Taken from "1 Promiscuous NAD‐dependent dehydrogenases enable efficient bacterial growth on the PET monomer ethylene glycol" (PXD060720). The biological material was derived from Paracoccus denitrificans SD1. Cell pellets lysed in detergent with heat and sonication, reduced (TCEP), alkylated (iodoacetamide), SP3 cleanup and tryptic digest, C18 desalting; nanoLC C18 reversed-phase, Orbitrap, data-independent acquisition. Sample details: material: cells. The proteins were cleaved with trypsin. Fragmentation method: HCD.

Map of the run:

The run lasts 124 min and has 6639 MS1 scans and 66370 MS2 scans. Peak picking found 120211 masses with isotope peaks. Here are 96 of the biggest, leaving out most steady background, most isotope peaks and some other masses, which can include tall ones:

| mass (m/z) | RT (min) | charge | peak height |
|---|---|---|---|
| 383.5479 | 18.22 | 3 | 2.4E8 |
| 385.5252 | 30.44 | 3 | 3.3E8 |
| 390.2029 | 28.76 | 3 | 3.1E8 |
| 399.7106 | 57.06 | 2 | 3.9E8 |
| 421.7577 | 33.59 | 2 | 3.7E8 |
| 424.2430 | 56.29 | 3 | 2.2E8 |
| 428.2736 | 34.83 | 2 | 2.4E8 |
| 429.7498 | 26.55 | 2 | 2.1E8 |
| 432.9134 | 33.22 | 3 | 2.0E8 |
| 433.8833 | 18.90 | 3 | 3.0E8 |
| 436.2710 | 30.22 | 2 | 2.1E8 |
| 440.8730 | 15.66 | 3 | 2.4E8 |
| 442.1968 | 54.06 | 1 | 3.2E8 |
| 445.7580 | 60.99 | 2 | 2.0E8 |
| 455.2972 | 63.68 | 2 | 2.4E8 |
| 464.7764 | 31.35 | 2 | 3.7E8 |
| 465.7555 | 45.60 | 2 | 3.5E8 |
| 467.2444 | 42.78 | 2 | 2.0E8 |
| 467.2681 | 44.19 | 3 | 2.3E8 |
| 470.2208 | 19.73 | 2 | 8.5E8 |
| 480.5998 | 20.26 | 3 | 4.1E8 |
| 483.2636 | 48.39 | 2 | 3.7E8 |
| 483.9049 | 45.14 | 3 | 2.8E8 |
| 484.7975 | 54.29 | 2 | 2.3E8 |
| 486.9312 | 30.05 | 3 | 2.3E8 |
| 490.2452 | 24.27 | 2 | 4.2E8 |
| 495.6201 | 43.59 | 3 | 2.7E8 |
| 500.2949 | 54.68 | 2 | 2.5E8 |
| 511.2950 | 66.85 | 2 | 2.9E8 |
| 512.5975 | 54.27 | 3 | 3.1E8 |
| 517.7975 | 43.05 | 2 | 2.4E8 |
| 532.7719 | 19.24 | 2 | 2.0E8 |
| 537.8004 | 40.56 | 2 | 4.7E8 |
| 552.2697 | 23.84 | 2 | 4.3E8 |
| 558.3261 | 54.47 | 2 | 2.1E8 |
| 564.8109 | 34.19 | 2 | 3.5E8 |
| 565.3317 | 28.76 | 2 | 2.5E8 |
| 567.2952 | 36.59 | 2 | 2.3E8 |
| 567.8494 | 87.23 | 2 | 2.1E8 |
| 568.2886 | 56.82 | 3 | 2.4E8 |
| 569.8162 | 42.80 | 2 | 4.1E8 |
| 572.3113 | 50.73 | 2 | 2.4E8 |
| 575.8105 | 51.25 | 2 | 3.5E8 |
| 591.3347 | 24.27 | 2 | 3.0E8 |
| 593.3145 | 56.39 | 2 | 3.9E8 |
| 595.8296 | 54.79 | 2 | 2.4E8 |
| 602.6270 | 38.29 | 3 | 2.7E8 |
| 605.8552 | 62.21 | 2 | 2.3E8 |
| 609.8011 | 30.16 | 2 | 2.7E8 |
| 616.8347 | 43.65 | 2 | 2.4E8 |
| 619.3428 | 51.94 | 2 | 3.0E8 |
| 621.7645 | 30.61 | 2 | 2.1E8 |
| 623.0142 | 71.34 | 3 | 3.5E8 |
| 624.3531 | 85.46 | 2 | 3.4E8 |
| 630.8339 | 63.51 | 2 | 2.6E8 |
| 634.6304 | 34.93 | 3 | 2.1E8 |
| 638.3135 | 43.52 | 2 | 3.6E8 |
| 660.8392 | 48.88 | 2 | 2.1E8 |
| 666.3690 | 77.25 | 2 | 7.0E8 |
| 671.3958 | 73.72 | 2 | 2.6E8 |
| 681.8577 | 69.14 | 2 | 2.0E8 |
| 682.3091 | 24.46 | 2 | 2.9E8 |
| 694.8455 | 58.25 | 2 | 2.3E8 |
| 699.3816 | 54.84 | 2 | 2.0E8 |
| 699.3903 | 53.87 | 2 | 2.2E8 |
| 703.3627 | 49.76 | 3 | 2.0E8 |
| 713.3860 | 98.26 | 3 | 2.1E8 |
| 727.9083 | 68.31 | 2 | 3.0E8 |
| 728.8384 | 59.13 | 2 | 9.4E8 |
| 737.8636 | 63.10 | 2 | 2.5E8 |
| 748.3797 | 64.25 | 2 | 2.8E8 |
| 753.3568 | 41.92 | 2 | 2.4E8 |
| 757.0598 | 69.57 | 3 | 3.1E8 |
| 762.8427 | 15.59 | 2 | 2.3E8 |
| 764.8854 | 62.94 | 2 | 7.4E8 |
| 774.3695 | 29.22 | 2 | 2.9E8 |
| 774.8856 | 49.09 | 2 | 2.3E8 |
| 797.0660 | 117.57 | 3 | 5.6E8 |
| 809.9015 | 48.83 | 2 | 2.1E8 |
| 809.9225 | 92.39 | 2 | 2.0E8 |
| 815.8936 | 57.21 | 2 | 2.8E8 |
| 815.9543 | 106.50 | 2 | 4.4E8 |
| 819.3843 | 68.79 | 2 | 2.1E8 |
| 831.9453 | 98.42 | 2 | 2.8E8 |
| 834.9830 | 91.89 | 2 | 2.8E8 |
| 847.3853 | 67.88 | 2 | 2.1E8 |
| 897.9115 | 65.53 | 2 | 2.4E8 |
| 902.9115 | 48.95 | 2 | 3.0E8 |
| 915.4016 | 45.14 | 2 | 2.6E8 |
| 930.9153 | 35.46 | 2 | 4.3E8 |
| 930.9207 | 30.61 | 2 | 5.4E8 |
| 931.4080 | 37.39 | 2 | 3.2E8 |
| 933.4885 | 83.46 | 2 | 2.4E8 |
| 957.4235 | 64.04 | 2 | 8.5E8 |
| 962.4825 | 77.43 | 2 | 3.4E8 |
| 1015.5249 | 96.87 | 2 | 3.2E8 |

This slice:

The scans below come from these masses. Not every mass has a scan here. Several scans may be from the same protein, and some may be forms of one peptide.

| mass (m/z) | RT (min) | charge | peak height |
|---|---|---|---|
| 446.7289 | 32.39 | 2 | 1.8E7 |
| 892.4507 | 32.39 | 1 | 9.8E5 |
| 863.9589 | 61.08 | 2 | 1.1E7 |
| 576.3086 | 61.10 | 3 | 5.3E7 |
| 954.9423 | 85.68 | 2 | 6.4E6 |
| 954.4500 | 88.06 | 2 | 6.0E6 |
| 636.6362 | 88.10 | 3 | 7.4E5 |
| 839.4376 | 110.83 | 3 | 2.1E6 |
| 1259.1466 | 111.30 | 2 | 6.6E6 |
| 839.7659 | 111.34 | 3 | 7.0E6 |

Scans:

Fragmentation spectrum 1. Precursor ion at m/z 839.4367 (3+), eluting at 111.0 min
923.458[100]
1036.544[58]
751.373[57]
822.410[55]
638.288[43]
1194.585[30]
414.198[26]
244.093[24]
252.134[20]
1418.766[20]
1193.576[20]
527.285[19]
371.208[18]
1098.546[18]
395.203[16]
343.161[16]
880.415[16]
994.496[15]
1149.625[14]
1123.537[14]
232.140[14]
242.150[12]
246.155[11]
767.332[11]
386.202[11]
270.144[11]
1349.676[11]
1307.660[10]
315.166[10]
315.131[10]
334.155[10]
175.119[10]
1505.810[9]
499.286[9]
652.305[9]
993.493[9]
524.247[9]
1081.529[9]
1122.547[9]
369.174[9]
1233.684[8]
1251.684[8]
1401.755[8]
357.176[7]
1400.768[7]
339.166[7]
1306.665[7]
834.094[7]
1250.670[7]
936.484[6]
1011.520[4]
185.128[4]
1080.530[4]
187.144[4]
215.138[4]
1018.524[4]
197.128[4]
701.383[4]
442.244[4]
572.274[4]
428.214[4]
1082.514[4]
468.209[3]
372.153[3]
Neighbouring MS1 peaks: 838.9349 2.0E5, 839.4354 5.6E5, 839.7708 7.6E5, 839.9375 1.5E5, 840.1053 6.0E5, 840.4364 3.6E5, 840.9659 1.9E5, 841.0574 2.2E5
Sequence: GDAVAINGEALSPATILTALNEYGR, 99%
Explained peaks: 175.119 y1; 185.128 int AI; 187.144 int TI-CO; 197.128 int TI-H2O; 215.138 int TI; 232.140 y2; 242.150 int AVA; 244.093 b3; 252.134 int PAT-H2O; 270.144 int PAT; 315.166 a4; 339.166 int LNE-H2O; 343.161 b4; 357.176 int LNE; 372.153 int NGEA; 386.202 a5; 395.203 y3; 414.198 b5; 428.214 int ALNE; 499.286 a6; 524.247 y4; 527.285 b6; 638.288 y5; 751.373 y6; 822.410 y7; 880.415 b10-H2O; 923.458 y8; 993.493 b11-H2O; 1011.520 b11; 1018.524 y9-H2O; 1036.544 y9; 1080.530 b12-H2O; 1098.546 b12; 1149.625 y10; 1250.670 y11; 1251.684 y11 isotope; 1349.676 b15-H2O; 1400.768 y13-H2O; 1418.766 y13; 1505.810 y14

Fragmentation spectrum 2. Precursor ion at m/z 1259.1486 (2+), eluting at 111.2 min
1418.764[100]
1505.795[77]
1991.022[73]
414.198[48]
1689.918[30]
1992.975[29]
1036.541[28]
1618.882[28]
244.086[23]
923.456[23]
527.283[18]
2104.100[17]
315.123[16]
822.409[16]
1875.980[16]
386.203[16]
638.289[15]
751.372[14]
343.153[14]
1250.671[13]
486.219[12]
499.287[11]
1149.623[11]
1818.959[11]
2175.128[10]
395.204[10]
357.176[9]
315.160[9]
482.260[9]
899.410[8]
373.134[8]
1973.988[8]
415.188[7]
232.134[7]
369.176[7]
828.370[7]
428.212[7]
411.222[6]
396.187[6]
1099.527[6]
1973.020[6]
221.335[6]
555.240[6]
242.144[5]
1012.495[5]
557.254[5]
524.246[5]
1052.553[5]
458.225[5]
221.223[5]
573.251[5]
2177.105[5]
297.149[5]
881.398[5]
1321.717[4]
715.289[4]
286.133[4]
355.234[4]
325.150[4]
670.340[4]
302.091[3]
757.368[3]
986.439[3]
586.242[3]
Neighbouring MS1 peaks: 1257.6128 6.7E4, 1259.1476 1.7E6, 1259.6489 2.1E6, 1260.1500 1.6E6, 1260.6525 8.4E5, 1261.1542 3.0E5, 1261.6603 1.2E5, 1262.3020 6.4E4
Against scan 1, the neutral mass is about 0.99 Da heavier. The peaks in common include that scan's y6, y7, y8, y9, y10, y11, y13 and y14. Shifted by that mass: that scan's b11 to 1012.495, b12 to 1099.527.
Sequence: GDAVAIN(+0.98)GEALSPATILTALNEYGR, 99%
Explained peaks: 325.150 b4-H2O; 355.234 int AVAI; 357.176 int LNE; 373.134 int N(+0.98)GEA; 386.203 a5; 395.204 y3; 396.187 b5-H2O; 414.198 b5; 428.212 int ALNE; 499.287 a6; 524.246 y4; 527.283 b6; 638.289 y5; 751.372 y6; 822.409 y7; 828.370 b9; 881.398 b10-H2O; 899.410 b10; 923.456 y8; 1012.495 b11; 1036.541 y9; 1052.553 y20^2; 1099.527 b12; 1149.623 y10; 1250.671 y11; 1321.717 y12; 1418.764 y13; 1505.795 y14; 1618.882 y15; 1689.918 y16; 1818.959 y17; 1875.980 y18; 1973.988 y19-NH3; 1991.022 y19; 2104.100 y20; 2175.128 y21

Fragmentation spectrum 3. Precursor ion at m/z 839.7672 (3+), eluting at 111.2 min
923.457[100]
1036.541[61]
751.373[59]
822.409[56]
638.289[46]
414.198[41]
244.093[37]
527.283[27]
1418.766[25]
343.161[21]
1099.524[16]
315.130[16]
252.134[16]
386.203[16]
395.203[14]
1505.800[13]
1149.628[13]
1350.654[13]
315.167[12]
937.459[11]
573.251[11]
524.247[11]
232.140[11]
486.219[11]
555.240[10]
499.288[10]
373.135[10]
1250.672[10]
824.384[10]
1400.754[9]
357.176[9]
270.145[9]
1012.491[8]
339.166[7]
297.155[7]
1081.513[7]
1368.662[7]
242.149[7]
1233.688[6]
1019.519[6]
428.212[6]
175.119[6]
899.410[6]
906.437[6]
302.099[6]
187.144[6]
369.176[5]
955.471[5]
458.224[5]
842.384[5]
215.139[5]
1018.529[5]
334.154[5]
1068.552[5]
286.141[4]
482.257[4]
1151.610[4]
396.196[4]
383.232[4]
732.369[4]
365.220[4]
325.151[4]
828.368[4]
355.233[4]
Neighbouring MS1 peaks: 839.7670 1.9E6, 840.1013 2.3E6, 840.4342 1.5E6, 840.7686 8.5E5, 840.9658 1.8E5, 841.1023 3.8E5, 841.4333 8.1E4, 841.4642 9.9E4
Same neutral mass as scan 2, in a different charge state and at about the same time. The peaks in common include scan 2's y6, y7, y8, y9, y10, y11, y13 and y14.
Sequence: GDAVAIN(+0.98)GEALSPATILTALNEYGR, 95%
Explained peaks: 175.119 y1; 187.144 int TI-CO; 215.139 int TI; 232.140 y2; 242.149 int AVA; 244.093 b3; 252.134 int PAT-H2O; 270.145 int PAT; 286.141 int DAV; 302.099 int N(+0.98)GE; 315.167 a4; 325.151 b4-H2O; 339.166 int LNE-H2O; 343.161 b4; 355.233 int AVAI; 357.176 int LNE; 373.135 int N(+0.98)GEA; 383.232 int PATI; 386.203 a5; 395.203 y3; 414.198 b5; 428.212 int ALNE; 499.288 a6; 524.247 y4; 527.283 b6; 638.289 y5; 751.373 y6; 822.409 y7; 828.368 b9; 899.410 b10; 906.437 y8-NH3; 923.457 y8; 1012.491 b11; 1018.529 y9-H2O; 1019.519 y9-NH3; 1036.541 y9; 1081.513 b12-H2O; 1099.524 b12; 1149.628 y10; 1250.672 y11; 1350.654 b15-H2O; 1368.662 b15; 1400.754 y13-H2O; 1418.766 y13; 1505.800 y14

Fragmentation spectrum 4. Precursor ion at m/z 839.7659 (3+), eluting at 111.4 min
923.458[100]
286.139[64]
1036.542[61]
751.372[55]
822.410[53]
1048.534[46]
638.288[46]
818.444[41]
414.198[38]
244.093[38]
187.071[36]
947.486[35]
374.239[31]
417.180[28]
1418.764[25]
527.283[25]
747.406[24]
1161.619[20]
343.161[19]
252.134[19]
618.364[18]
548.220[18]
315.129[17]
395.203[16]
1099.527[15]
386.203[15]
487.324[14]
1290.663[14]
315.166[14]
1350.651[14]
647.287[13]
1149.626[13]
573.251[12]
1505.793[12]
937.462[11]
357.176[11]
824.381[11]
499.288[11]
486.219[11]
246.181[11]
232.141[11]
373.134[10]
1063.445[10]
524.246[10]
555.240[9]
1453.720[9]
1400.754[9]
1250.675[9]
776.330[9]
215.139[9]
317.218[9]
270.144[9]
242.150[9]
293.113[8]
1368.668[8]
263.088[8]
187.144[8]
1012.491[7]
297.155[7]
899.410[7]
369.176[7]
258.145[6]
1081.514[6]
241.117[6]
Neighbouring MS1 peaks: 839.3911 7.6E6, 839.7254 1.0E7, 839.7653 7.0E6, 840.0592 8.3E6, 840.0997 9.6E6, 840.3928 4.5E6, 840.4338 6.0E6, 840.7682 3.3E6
Same precursor as scan 3 and at about the same time. Shared peaks include scan 3's y6, y7, y8, y9, y10, y11, y13 and y14.
Sequence: GDAVAIN(+0.98)GEALSPATILTALNEYGR, 90%
Explained peaks: 187.071 int DA; 187.144 int TI-CO; 215.139 int TI; 232.141 y2; 242.150 int AVA; 244.093 b3; 252.134 int PAT-H2O; 270.144 int PAT; 286.139 int DAV; 293.113 int EY; 315.166 a4; 343.161 b4; 357.176 int LNE; 373.134 int N(+0.98)GEA; 386.203 a5; 395.203 y3; 414.198 b5; 499.288 a6; 524.246 y4; 527.283 b6; 638.288 y5; 751.372 y6; 822.410 y7; 899.410 b10; 923.458 y8; 1012.491 b11; 1036.542 y9; 1081.514 b12-H2O; 1099.527 b12; 1149.626 y10; 1250.675 y11; 1350.651 b15-H2O; 1368.668 b15; 1400.754 y13-H2O; 1418.764 y13; 1505.793 y14

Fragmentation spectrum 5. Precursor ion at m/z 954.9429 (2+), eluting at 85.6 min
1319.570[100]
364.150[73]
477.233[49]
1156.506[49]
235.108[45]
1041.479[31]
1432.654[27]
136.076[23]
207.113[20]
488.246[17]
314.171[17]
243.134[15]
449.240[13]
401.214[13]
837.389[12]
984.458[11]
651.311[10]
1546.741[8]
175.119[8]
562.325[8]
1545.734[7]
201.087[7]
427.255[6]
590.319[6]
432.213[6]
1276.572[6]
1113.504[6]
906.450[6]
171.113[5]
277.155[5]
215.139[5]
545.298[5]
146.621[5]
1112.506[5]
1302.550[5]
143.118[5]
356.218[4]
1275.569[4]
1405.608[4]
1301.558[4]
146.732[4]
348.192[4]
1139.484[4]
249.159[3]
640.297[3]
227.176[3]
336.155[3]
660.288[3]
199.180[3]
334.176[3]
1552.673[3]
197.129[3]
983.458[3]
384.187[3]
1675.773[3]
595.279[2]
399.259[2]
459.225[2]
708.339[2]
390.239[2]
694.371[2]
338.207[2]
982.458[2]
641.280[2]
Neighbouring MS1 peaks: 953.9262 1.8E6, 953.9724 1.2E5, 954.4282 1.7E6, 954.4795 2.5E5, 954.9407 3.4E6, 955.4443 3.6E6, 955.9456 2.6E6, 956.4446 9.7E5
Sequence: YAELIYN(+0.98)GFWYSPER, 99%
Explained peaks: 136.076 immonium Y; 175.119 y1; 199.180 int LI-CO; 201.087 int AE; 207.113 a2; 215.139 int EL-CO; 227.176 int LI; 235.108 b2; 243.134 int EL; 249.159 int IY-CO; 277.155 int IY; 314.171 int AEL; 336.155 a3; 338.207 int ELI-H2O; 356.218 int ELI; 364.150 b3; 384.187 y3-NH3; 390.239 int LIY; 401.214 y3; 427.255 int AELI; 449.240 a4; 459.225 b4-H2O; 477.233 b4; 488.246 y4; 562.325 a5; 590.319 b5; 651.311 y5; 660.288 y10^2; 837.389 y6; 984.458 y7; 1041.479 y8; 1139.484 y9-NH3; 1156.506 y9; 1301.558 y10-H2O; 1302.550 y10-NH3; 1319.570 y10; 1432.654 y11; 1545.734 y12; 1546.741 y12 isotope

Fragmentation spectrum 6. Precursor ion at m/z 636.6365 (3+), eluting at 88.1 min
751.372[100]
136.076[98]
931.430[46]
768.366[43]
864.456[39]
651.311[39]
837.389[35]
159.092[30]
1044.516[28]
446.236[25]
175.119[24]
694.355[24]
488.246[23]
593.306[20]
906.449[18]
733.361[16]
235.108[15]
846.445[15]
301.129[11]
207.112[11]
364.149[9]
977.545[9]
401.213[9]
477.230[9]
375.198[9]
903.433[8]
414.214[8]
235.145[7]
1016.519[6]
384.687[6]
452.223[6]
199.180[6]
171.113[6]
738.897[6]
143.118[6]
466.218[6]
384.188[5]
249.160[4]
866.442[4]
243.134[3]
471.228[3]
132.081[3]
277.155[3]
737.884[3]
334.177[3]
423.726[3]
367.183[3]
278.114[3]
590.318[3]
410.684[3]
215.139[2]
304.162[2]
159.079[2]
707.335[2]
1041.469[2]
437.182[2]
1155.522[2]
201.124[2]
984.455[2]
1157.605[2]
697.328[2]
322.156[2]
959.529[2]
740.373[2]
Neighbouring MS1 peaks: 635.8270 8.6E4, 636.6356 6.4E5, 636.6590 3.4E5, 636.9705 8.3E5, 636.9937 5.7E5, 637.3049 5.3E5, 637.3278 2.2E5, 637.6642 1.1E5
Against scan 5, this peptide measures about 0.98 Da lighter. The peaks in common include that scan's b5, y1, y3, y4, y5, y6, y7 and y8. Moved by the same mass: scan 5's y9 to 1155.522.
Sequence: YAELIYNGFWYSPER, 99%
Explained peaks: 136.076 immonium Y; 159.092 immonium W; 175.119 y1; 207.112 a2; 215.139 int EL-CO; 235.108 b2; 243.134 int EL; 249.160 int IY-CO; 277.155 int IY; 278.114 int YN; 304.162 y2; 364.149 b3; 384.188 y3-NH3; 401.213 y3; 410.684 y6-NH3^2; 437.182 int WYS; 477.230 b4; 488.246 y4; 590.318 b5; 651.311 y5; 707.335 y11-H2O^2; 837.389 y6; 984.455 y7; 1041.469 y8; 1155.522 y9
Looks chimeric with: YHLGPEAYLLGTFAAER, 3+, precursor 636.66. Ions: 301.129 b2; 375.198 y3; 414.214 b3; 446.236 y4; 593.306 y5; 694.355 y6; 697.328 b6; 751.372 y7; 768.366 b7; 864.456 y8; 931.430 b8; 977.545 y9; 1044.516 b9; 1157.605 b10

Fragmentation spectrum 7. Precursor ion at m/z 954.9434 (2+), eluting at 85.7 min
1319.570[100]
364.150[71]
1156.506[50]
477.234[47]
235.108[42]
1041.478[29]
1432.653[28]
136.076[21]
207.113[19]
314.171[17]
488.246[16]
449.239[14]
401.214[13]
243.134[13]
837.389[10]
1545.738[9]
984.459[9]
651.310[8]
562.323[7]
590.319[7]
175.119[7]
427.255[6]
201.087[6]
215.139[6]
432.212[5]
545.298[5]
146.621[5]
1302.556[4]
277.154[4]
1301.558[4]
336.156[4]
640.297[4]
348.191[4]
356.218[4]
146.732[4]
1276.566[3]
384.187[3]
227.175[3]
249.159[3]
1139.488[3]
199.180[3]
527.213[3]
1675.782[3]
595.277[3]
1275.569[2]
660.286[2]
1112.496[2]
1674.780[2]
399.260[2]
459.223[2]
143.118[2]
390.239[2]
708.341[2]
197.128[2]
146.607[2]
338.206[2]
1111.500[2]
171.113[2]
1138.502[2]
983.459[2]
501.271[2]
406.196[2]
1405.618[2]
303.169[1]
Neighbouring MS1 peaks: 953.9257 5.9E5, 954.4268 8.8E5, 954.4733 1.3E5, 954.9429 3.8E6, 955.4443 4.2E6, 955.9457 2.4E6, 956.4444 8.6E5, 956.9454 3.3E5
The same precursor as scan 5 and at about the same time. Shared peaks include scan 5's y6, y7, y8, y9, y10, y10^2, y11 and y12.
Sequence: YAELIYN(+0.98)GFWYSPER, 99%
Explained peaks: 136.076 immonium Y; 175.119 y1; 199.180 int LI-CO; 201.087 int AE; 207.113 a2; 215.139 int EL-CO; 227.175 int LI; 235.108 b2; 243.134 int EL; 249.159 int IY-CO; 277.154 int IY; 314.171 int AEL; 336.156 a3; 338.206 int ELI-H2O; 356.218 int ELI; 364.150 b3; 384.187 y3-NH3; 390.239 int LIY; 401.214 y3; 427.255 int AELI; 449.239 a4; 459.223 b4-H2O; 477.234 b4; 488.246 y4; 562.323 a5; 590.319 b5; 651.310 y5; 660.286 y10^2; 837.389 y6; 984.459 y7; 1041.478 y8; 1138.502 y9-H2O; 1139.488 y9-NH3; 1156.506 y9; 1301.558 y10-H2O; 1302.556 y10-H2O isotope; 1319.570 y10; 1432.653 y11; 1545.738 y12; 1674.780 y13; 1675.782 y13 isotope

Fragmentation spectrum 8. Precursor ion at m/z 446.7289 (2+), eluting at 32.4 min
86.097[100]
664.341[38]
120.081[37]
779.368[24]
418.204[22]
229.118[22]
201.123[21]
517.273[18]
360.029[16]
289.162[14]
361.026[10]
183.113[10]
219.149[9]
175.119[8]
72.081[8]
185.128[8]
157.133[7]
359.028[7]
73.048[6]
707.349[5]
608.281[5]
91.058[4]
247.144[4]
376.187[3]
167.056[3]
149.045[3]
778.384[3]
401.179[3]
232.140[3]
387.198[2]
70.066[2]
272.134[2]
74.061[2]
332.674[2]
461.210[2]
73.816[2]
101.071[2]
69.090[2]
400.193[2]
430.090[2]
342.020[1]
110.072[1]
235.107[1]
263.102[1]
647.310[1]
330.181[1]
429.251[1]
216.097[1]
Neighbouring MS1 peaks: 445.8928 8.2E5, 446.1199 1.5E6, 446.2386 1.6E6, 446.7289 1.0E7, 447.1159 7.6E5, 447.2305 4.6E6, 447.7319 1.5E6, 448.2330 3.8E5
Sequence: LDFVENR, 99%
Explained peaks: 72.081 immonium V; 86.097 immonium L/I; 120.081 immonium F; 175.119 y1; 201.123 a2; 219.149 int FV-CO; 229.118 b2; 235.107 int DF-CO; 247.144 int FV; 263.102 int DF; 272.134 y2-NH3; 289.162 y2; 332.674 y5^2; 376.187 b3; 400.193 y3-H2O; 401.179 y3-NH3; 418.204 y3; 517.273 y4; 647.310 y5-NH3; 664.341 y5; 779.368 y6
Looks chimeric with: IAVFNDGR, 2+, precursor 446.24. Ions: 185.128 b2; 232.140 y2; 461.210 y4; 608.281 y5; 707.349 y6; 778.384 y7

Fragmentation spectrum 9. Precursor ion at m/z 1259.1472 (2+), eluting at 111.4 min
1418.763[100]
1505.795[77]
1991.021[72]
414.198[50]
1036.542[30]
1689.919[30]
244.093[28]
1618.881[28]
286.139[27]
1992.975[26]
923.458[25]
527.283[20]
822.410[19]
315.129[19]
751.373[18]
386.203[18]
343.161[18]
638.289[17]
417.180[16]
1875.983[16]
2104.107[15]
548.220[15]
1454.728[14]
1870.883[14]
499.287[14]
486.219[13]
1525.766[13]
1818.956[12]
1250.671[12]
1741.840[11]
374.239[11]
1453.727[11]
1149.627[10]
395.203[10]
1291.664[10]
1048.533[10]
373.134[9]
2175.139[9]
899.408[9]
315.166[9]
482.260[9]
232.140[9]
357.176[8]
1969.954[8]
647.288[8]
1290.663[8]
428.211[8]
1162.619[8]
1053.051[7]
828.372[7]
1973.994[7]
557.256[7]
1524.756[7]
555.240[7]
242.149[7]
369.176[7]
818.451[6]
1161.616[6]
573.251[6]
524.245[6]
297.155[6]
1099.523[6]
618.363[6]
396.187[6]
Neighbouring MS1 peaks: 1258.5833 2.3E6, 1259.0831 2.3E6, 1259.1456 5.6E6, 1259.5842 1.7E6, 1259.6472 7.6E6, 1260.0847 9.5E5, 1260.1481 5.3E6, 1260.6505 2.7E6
The same neutral mass as scan 3, in a different charge state and at about the same time. The peaks in common include scan 3's y6, y7, y8, y9, y10, y11, y13 and y14.
Sequence: GDAVAIN(+0.98)GEALSPATILTALNEYGR, 99%
Explained peaks: 232.140 y2; 242.149 int AVA; 244.093 b3; 286.139 int DAV; 315.166 a4; 343.161 b4; 357.176 int LNE; 373.134 int N(+0.98)GEA; 386.203 a5; 395.203 y3; 396.187 b5-H2O; 414.198 b5; 428.211 int ALNE; 499.287 a6; 524.245 y4; 527.283 b6; 638.289 y5; 751.373 y6; 822.410 y7; 828.372 b9; 899.408 b10; 923.458 y8; 1036.542 y9; 1099.523 b12; 1149.627 y10; 1250.671 y11; 1418.763 y13; 1505.795 y14; 1618.881 y15; 1689.919 y16; 1818.956 y17; 1875.983 y18; 1973.994 y19-NH3; 1991.021 y19; 2104.107 y20; 2175.139 y21

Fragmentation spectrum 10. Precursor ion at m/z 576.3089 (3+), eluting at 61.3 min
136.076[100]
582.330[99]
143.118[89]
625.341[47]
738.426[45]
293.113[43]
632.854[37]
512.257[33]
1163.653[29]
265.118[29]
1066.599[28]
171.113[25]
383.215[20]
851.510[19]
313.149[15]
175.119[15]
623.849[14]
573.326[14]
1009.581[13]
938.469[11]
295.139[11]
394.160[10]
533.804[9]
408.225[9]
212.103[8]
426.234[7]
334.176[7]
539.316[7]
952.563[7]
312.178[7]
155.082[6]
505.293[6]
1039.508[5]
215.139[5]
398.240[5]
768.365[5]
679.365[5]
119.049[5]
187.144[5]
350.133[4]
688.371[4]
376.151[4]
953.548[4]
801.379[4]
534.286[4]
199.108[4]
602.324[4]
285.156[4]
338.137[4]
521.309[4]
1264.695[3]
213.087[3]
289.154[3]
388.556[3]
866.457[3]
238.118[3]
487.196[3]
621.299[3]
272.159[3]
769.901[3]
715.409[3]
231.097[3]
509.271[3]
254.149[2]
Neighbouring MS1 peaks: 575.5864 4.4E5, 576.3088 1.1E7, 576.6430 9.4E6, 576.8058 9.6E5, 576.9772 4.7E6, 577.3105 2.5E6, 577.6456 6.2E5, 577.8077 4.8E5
Sequence: GIYETPGGTILLEAHR, 99%
Explained peaks: 136.076 immonium Y; 143.118 a2; 155.082 int PG; 171.113 b2; 175.119 y1; 187.144 int TI-CO; 199.108 int TP; 212.103 int PGG; 213.087 int ET-H2O; 215.139 int TI; 231.097 int ET; 254.149 int GTI-H2O; 265.118 int YE-CO; 272.159 int GTI; 293.113 int YE; 312.178 y2; 313.149 int TPGG; 334.176 b3; 376.151 int YET-H2O; 383.215 y3; 394.160 int YET; 426.234 int PGGTI; 505.293 y9^2; 512.257 y4; 533.804 y10^2; 539.316 int PGGTIL; 573.326 y11-H2O^2; 582.330 y11^2; 623.849 y12-H2O^2; 625.341 y5; 632.854 y12^2; 688.371 y13-H2O^2; 738.426 y6; 769.901 y14-H2O^2; 851.510 y7; 952.563 y8; 1009.581 y9; 1066.599 y10; 1163.653 y11; 1264.695 y12

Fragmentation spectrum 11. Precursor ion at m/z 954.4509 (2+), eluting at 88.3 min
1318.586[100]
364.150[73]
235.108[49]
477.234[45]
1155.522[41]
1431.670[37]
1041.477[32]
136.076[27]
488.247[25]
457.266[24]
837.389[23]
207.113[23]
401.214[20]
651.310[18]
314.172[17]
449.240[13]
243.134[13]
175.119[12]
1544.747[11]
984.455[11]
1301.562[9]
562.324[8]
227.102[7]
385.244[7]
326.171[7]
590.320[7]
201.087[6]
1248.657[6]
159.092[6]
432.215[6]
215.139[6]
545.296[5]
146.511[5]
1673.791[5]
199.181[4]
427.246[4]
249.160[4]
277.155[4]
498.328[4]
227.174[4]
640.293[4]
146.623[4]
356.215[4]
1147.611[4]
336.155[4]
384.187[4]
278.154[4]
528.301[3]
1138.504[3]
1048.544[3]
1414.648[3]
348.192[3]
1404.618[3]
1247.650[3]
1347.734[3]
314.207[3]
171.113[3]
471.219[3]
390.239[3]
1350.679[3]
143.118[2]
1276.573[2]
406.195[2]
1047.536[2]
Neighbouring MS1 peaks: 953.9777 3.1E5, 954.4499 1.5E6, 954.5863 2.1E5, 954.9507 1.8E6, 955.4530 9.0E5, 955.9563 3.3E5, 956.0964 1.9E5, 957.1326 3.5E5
The same neutral mass as scan 6, at another charge and at about the same time. Recurring here: scan 6's y1, y3, y4, y5, y6, y7, y8 and y9.
Sequence: YAELIYNGFWYSPER, 99%
Explained peaks: 136.076 immonium Y; 159.092 immonium W; 175.119 y1; 199.181 int LI-CO; 201.087 int AE; 207.113 a2; 215.139 int EL-CO; 227.102 int PE; 227.174 int LI; 235.108 b2; 243.134 int EL; 249.160 int IY-CO; 277.155 int IY; 314.172 int AEL; 336.155 a3; 356.215 int ELI; 364.150 b3; 384.187 y3-NH3; 390.239 int LIY; 401.214 y3; 449.240 a4; 471.219 y4-NH3; 477.234 b4; 488.247 y4; 562.324 a5; 590.320 b5; 651.310 y5; 837.389 y6; 984.455 y7; 1041.477 y8; 1138.504 y9-NH3; 1155.522 y9; 1301.562 y10-NH3; 1318.586 y10; 1414.648 y11-NH3; 1431.670 y11; 1544.747 y12; 1673.791 y13

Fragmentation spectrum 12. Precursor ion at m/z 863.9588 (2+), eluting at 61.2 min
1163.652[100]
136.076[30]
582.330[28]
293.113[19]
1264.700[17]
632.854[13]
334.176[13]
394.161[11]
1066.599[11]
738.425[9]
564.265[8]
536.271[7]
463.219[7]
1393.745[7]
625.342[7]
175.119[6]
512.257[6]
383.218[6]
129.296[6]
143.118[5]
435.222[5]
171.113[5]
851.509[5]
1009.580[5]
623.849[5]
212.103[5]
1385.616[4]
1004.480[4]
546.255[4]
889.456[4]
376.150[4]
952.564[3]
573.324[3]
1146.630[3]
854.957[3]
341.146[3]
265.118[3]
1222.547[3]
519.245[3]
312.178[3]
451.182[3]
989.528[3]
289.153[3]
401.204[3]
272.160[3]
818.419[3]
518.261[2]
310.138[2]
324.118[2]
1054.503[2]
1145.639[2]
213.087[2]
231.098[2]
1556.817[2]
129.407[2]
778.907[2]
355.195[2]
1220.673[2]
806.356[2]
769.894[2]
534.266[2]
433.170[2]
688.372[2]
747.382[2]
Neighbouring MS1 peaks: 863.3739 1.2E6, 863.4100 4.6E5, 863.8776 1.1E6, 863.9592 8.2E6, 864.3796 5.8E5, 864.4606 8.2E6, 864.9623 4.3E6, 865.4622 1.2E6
Same neutral mass as scan 10, at another charge and at about the same time. The peaks in common include that scan's y7, y8, y9, y10, y11, y11^2, y12 and y12^2.
Sequence: GIYETPGGTILLEAHR, 99%
Explained peaks: 136.076 immonium Y; 143.118 a2; 171.113 b2; 175.119 y1; 212.103 int PGG; 213.087 int ET-H2O; 231.098 int ET; 265.118 int YE-CO; 272.160 int GTI; 293.113 int YE; 312.178 y2; 334.176 b3; 376.150 int YET-H2O; 383.218 y3; 394.161 int YET; 435.222 a4; 463.219 b4; 512.257 y4; 536.271 a5; 546.255 b5-H2O; 564.265 b5; 573.324 y11-H2O^2; 582.330 y11^2; 623.849 y12-H2O^2; 625.342 y5; 632.854 y12^2; 688.372 y13-H2O^2; 738.425 y6; 769.894 y14-H2O^2; 778.907 y14^2; 851.509 y7; 854.957 prec-H2O^2; 952.564 y8; 1009.580 y9; 1066.599 y10; 1145.639 y11-H2O; 1146.630 y11-NH3; 1163.652 y11; 1264.700 y12; 1393.745 y13; 1556.817 y14

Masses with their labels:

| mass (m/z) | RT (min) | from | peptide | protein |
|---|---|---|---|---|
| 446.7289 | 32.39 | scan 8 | LDFVENR | argG |
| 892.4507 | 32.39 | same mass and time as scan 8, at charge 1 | LDFVENR | argG |
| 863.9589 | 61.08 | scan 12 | GIYETPGGTILLEAHR | argG |
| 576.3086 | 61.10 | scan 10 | GIYETPGGTILLEAHR | argG |
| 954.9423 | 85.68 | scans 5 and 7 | YAELIYN(+0.98)GFWYSPER | argG |
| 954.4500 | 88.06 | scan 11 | YAELIYNGFWYSPER | argG |
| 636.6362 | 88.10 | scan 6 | YAELIYNGFWYSPER | argG |
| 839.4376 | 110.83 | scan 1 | GDAVAINGEALSPATILTALNEYGR | argG |
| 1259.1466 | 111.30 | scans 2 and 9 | GDAVAIN(+0.98)GEALSPATILTALNEYGR | argG |
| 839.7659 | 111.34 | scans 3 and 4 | GDAVAIN(+0.98)GEALSPATILTALNEYGR | argG |

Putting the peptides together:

- Scans 1, 2, 3, 4, 5, 6, 7, 8, 9, 10, 11 and 12: 4 peptides of Argininosuccinate synthase (argG, A1AZB7). These scans cover residues 232-256, 263-269, 277-292 and 314-328 of its 408 residues.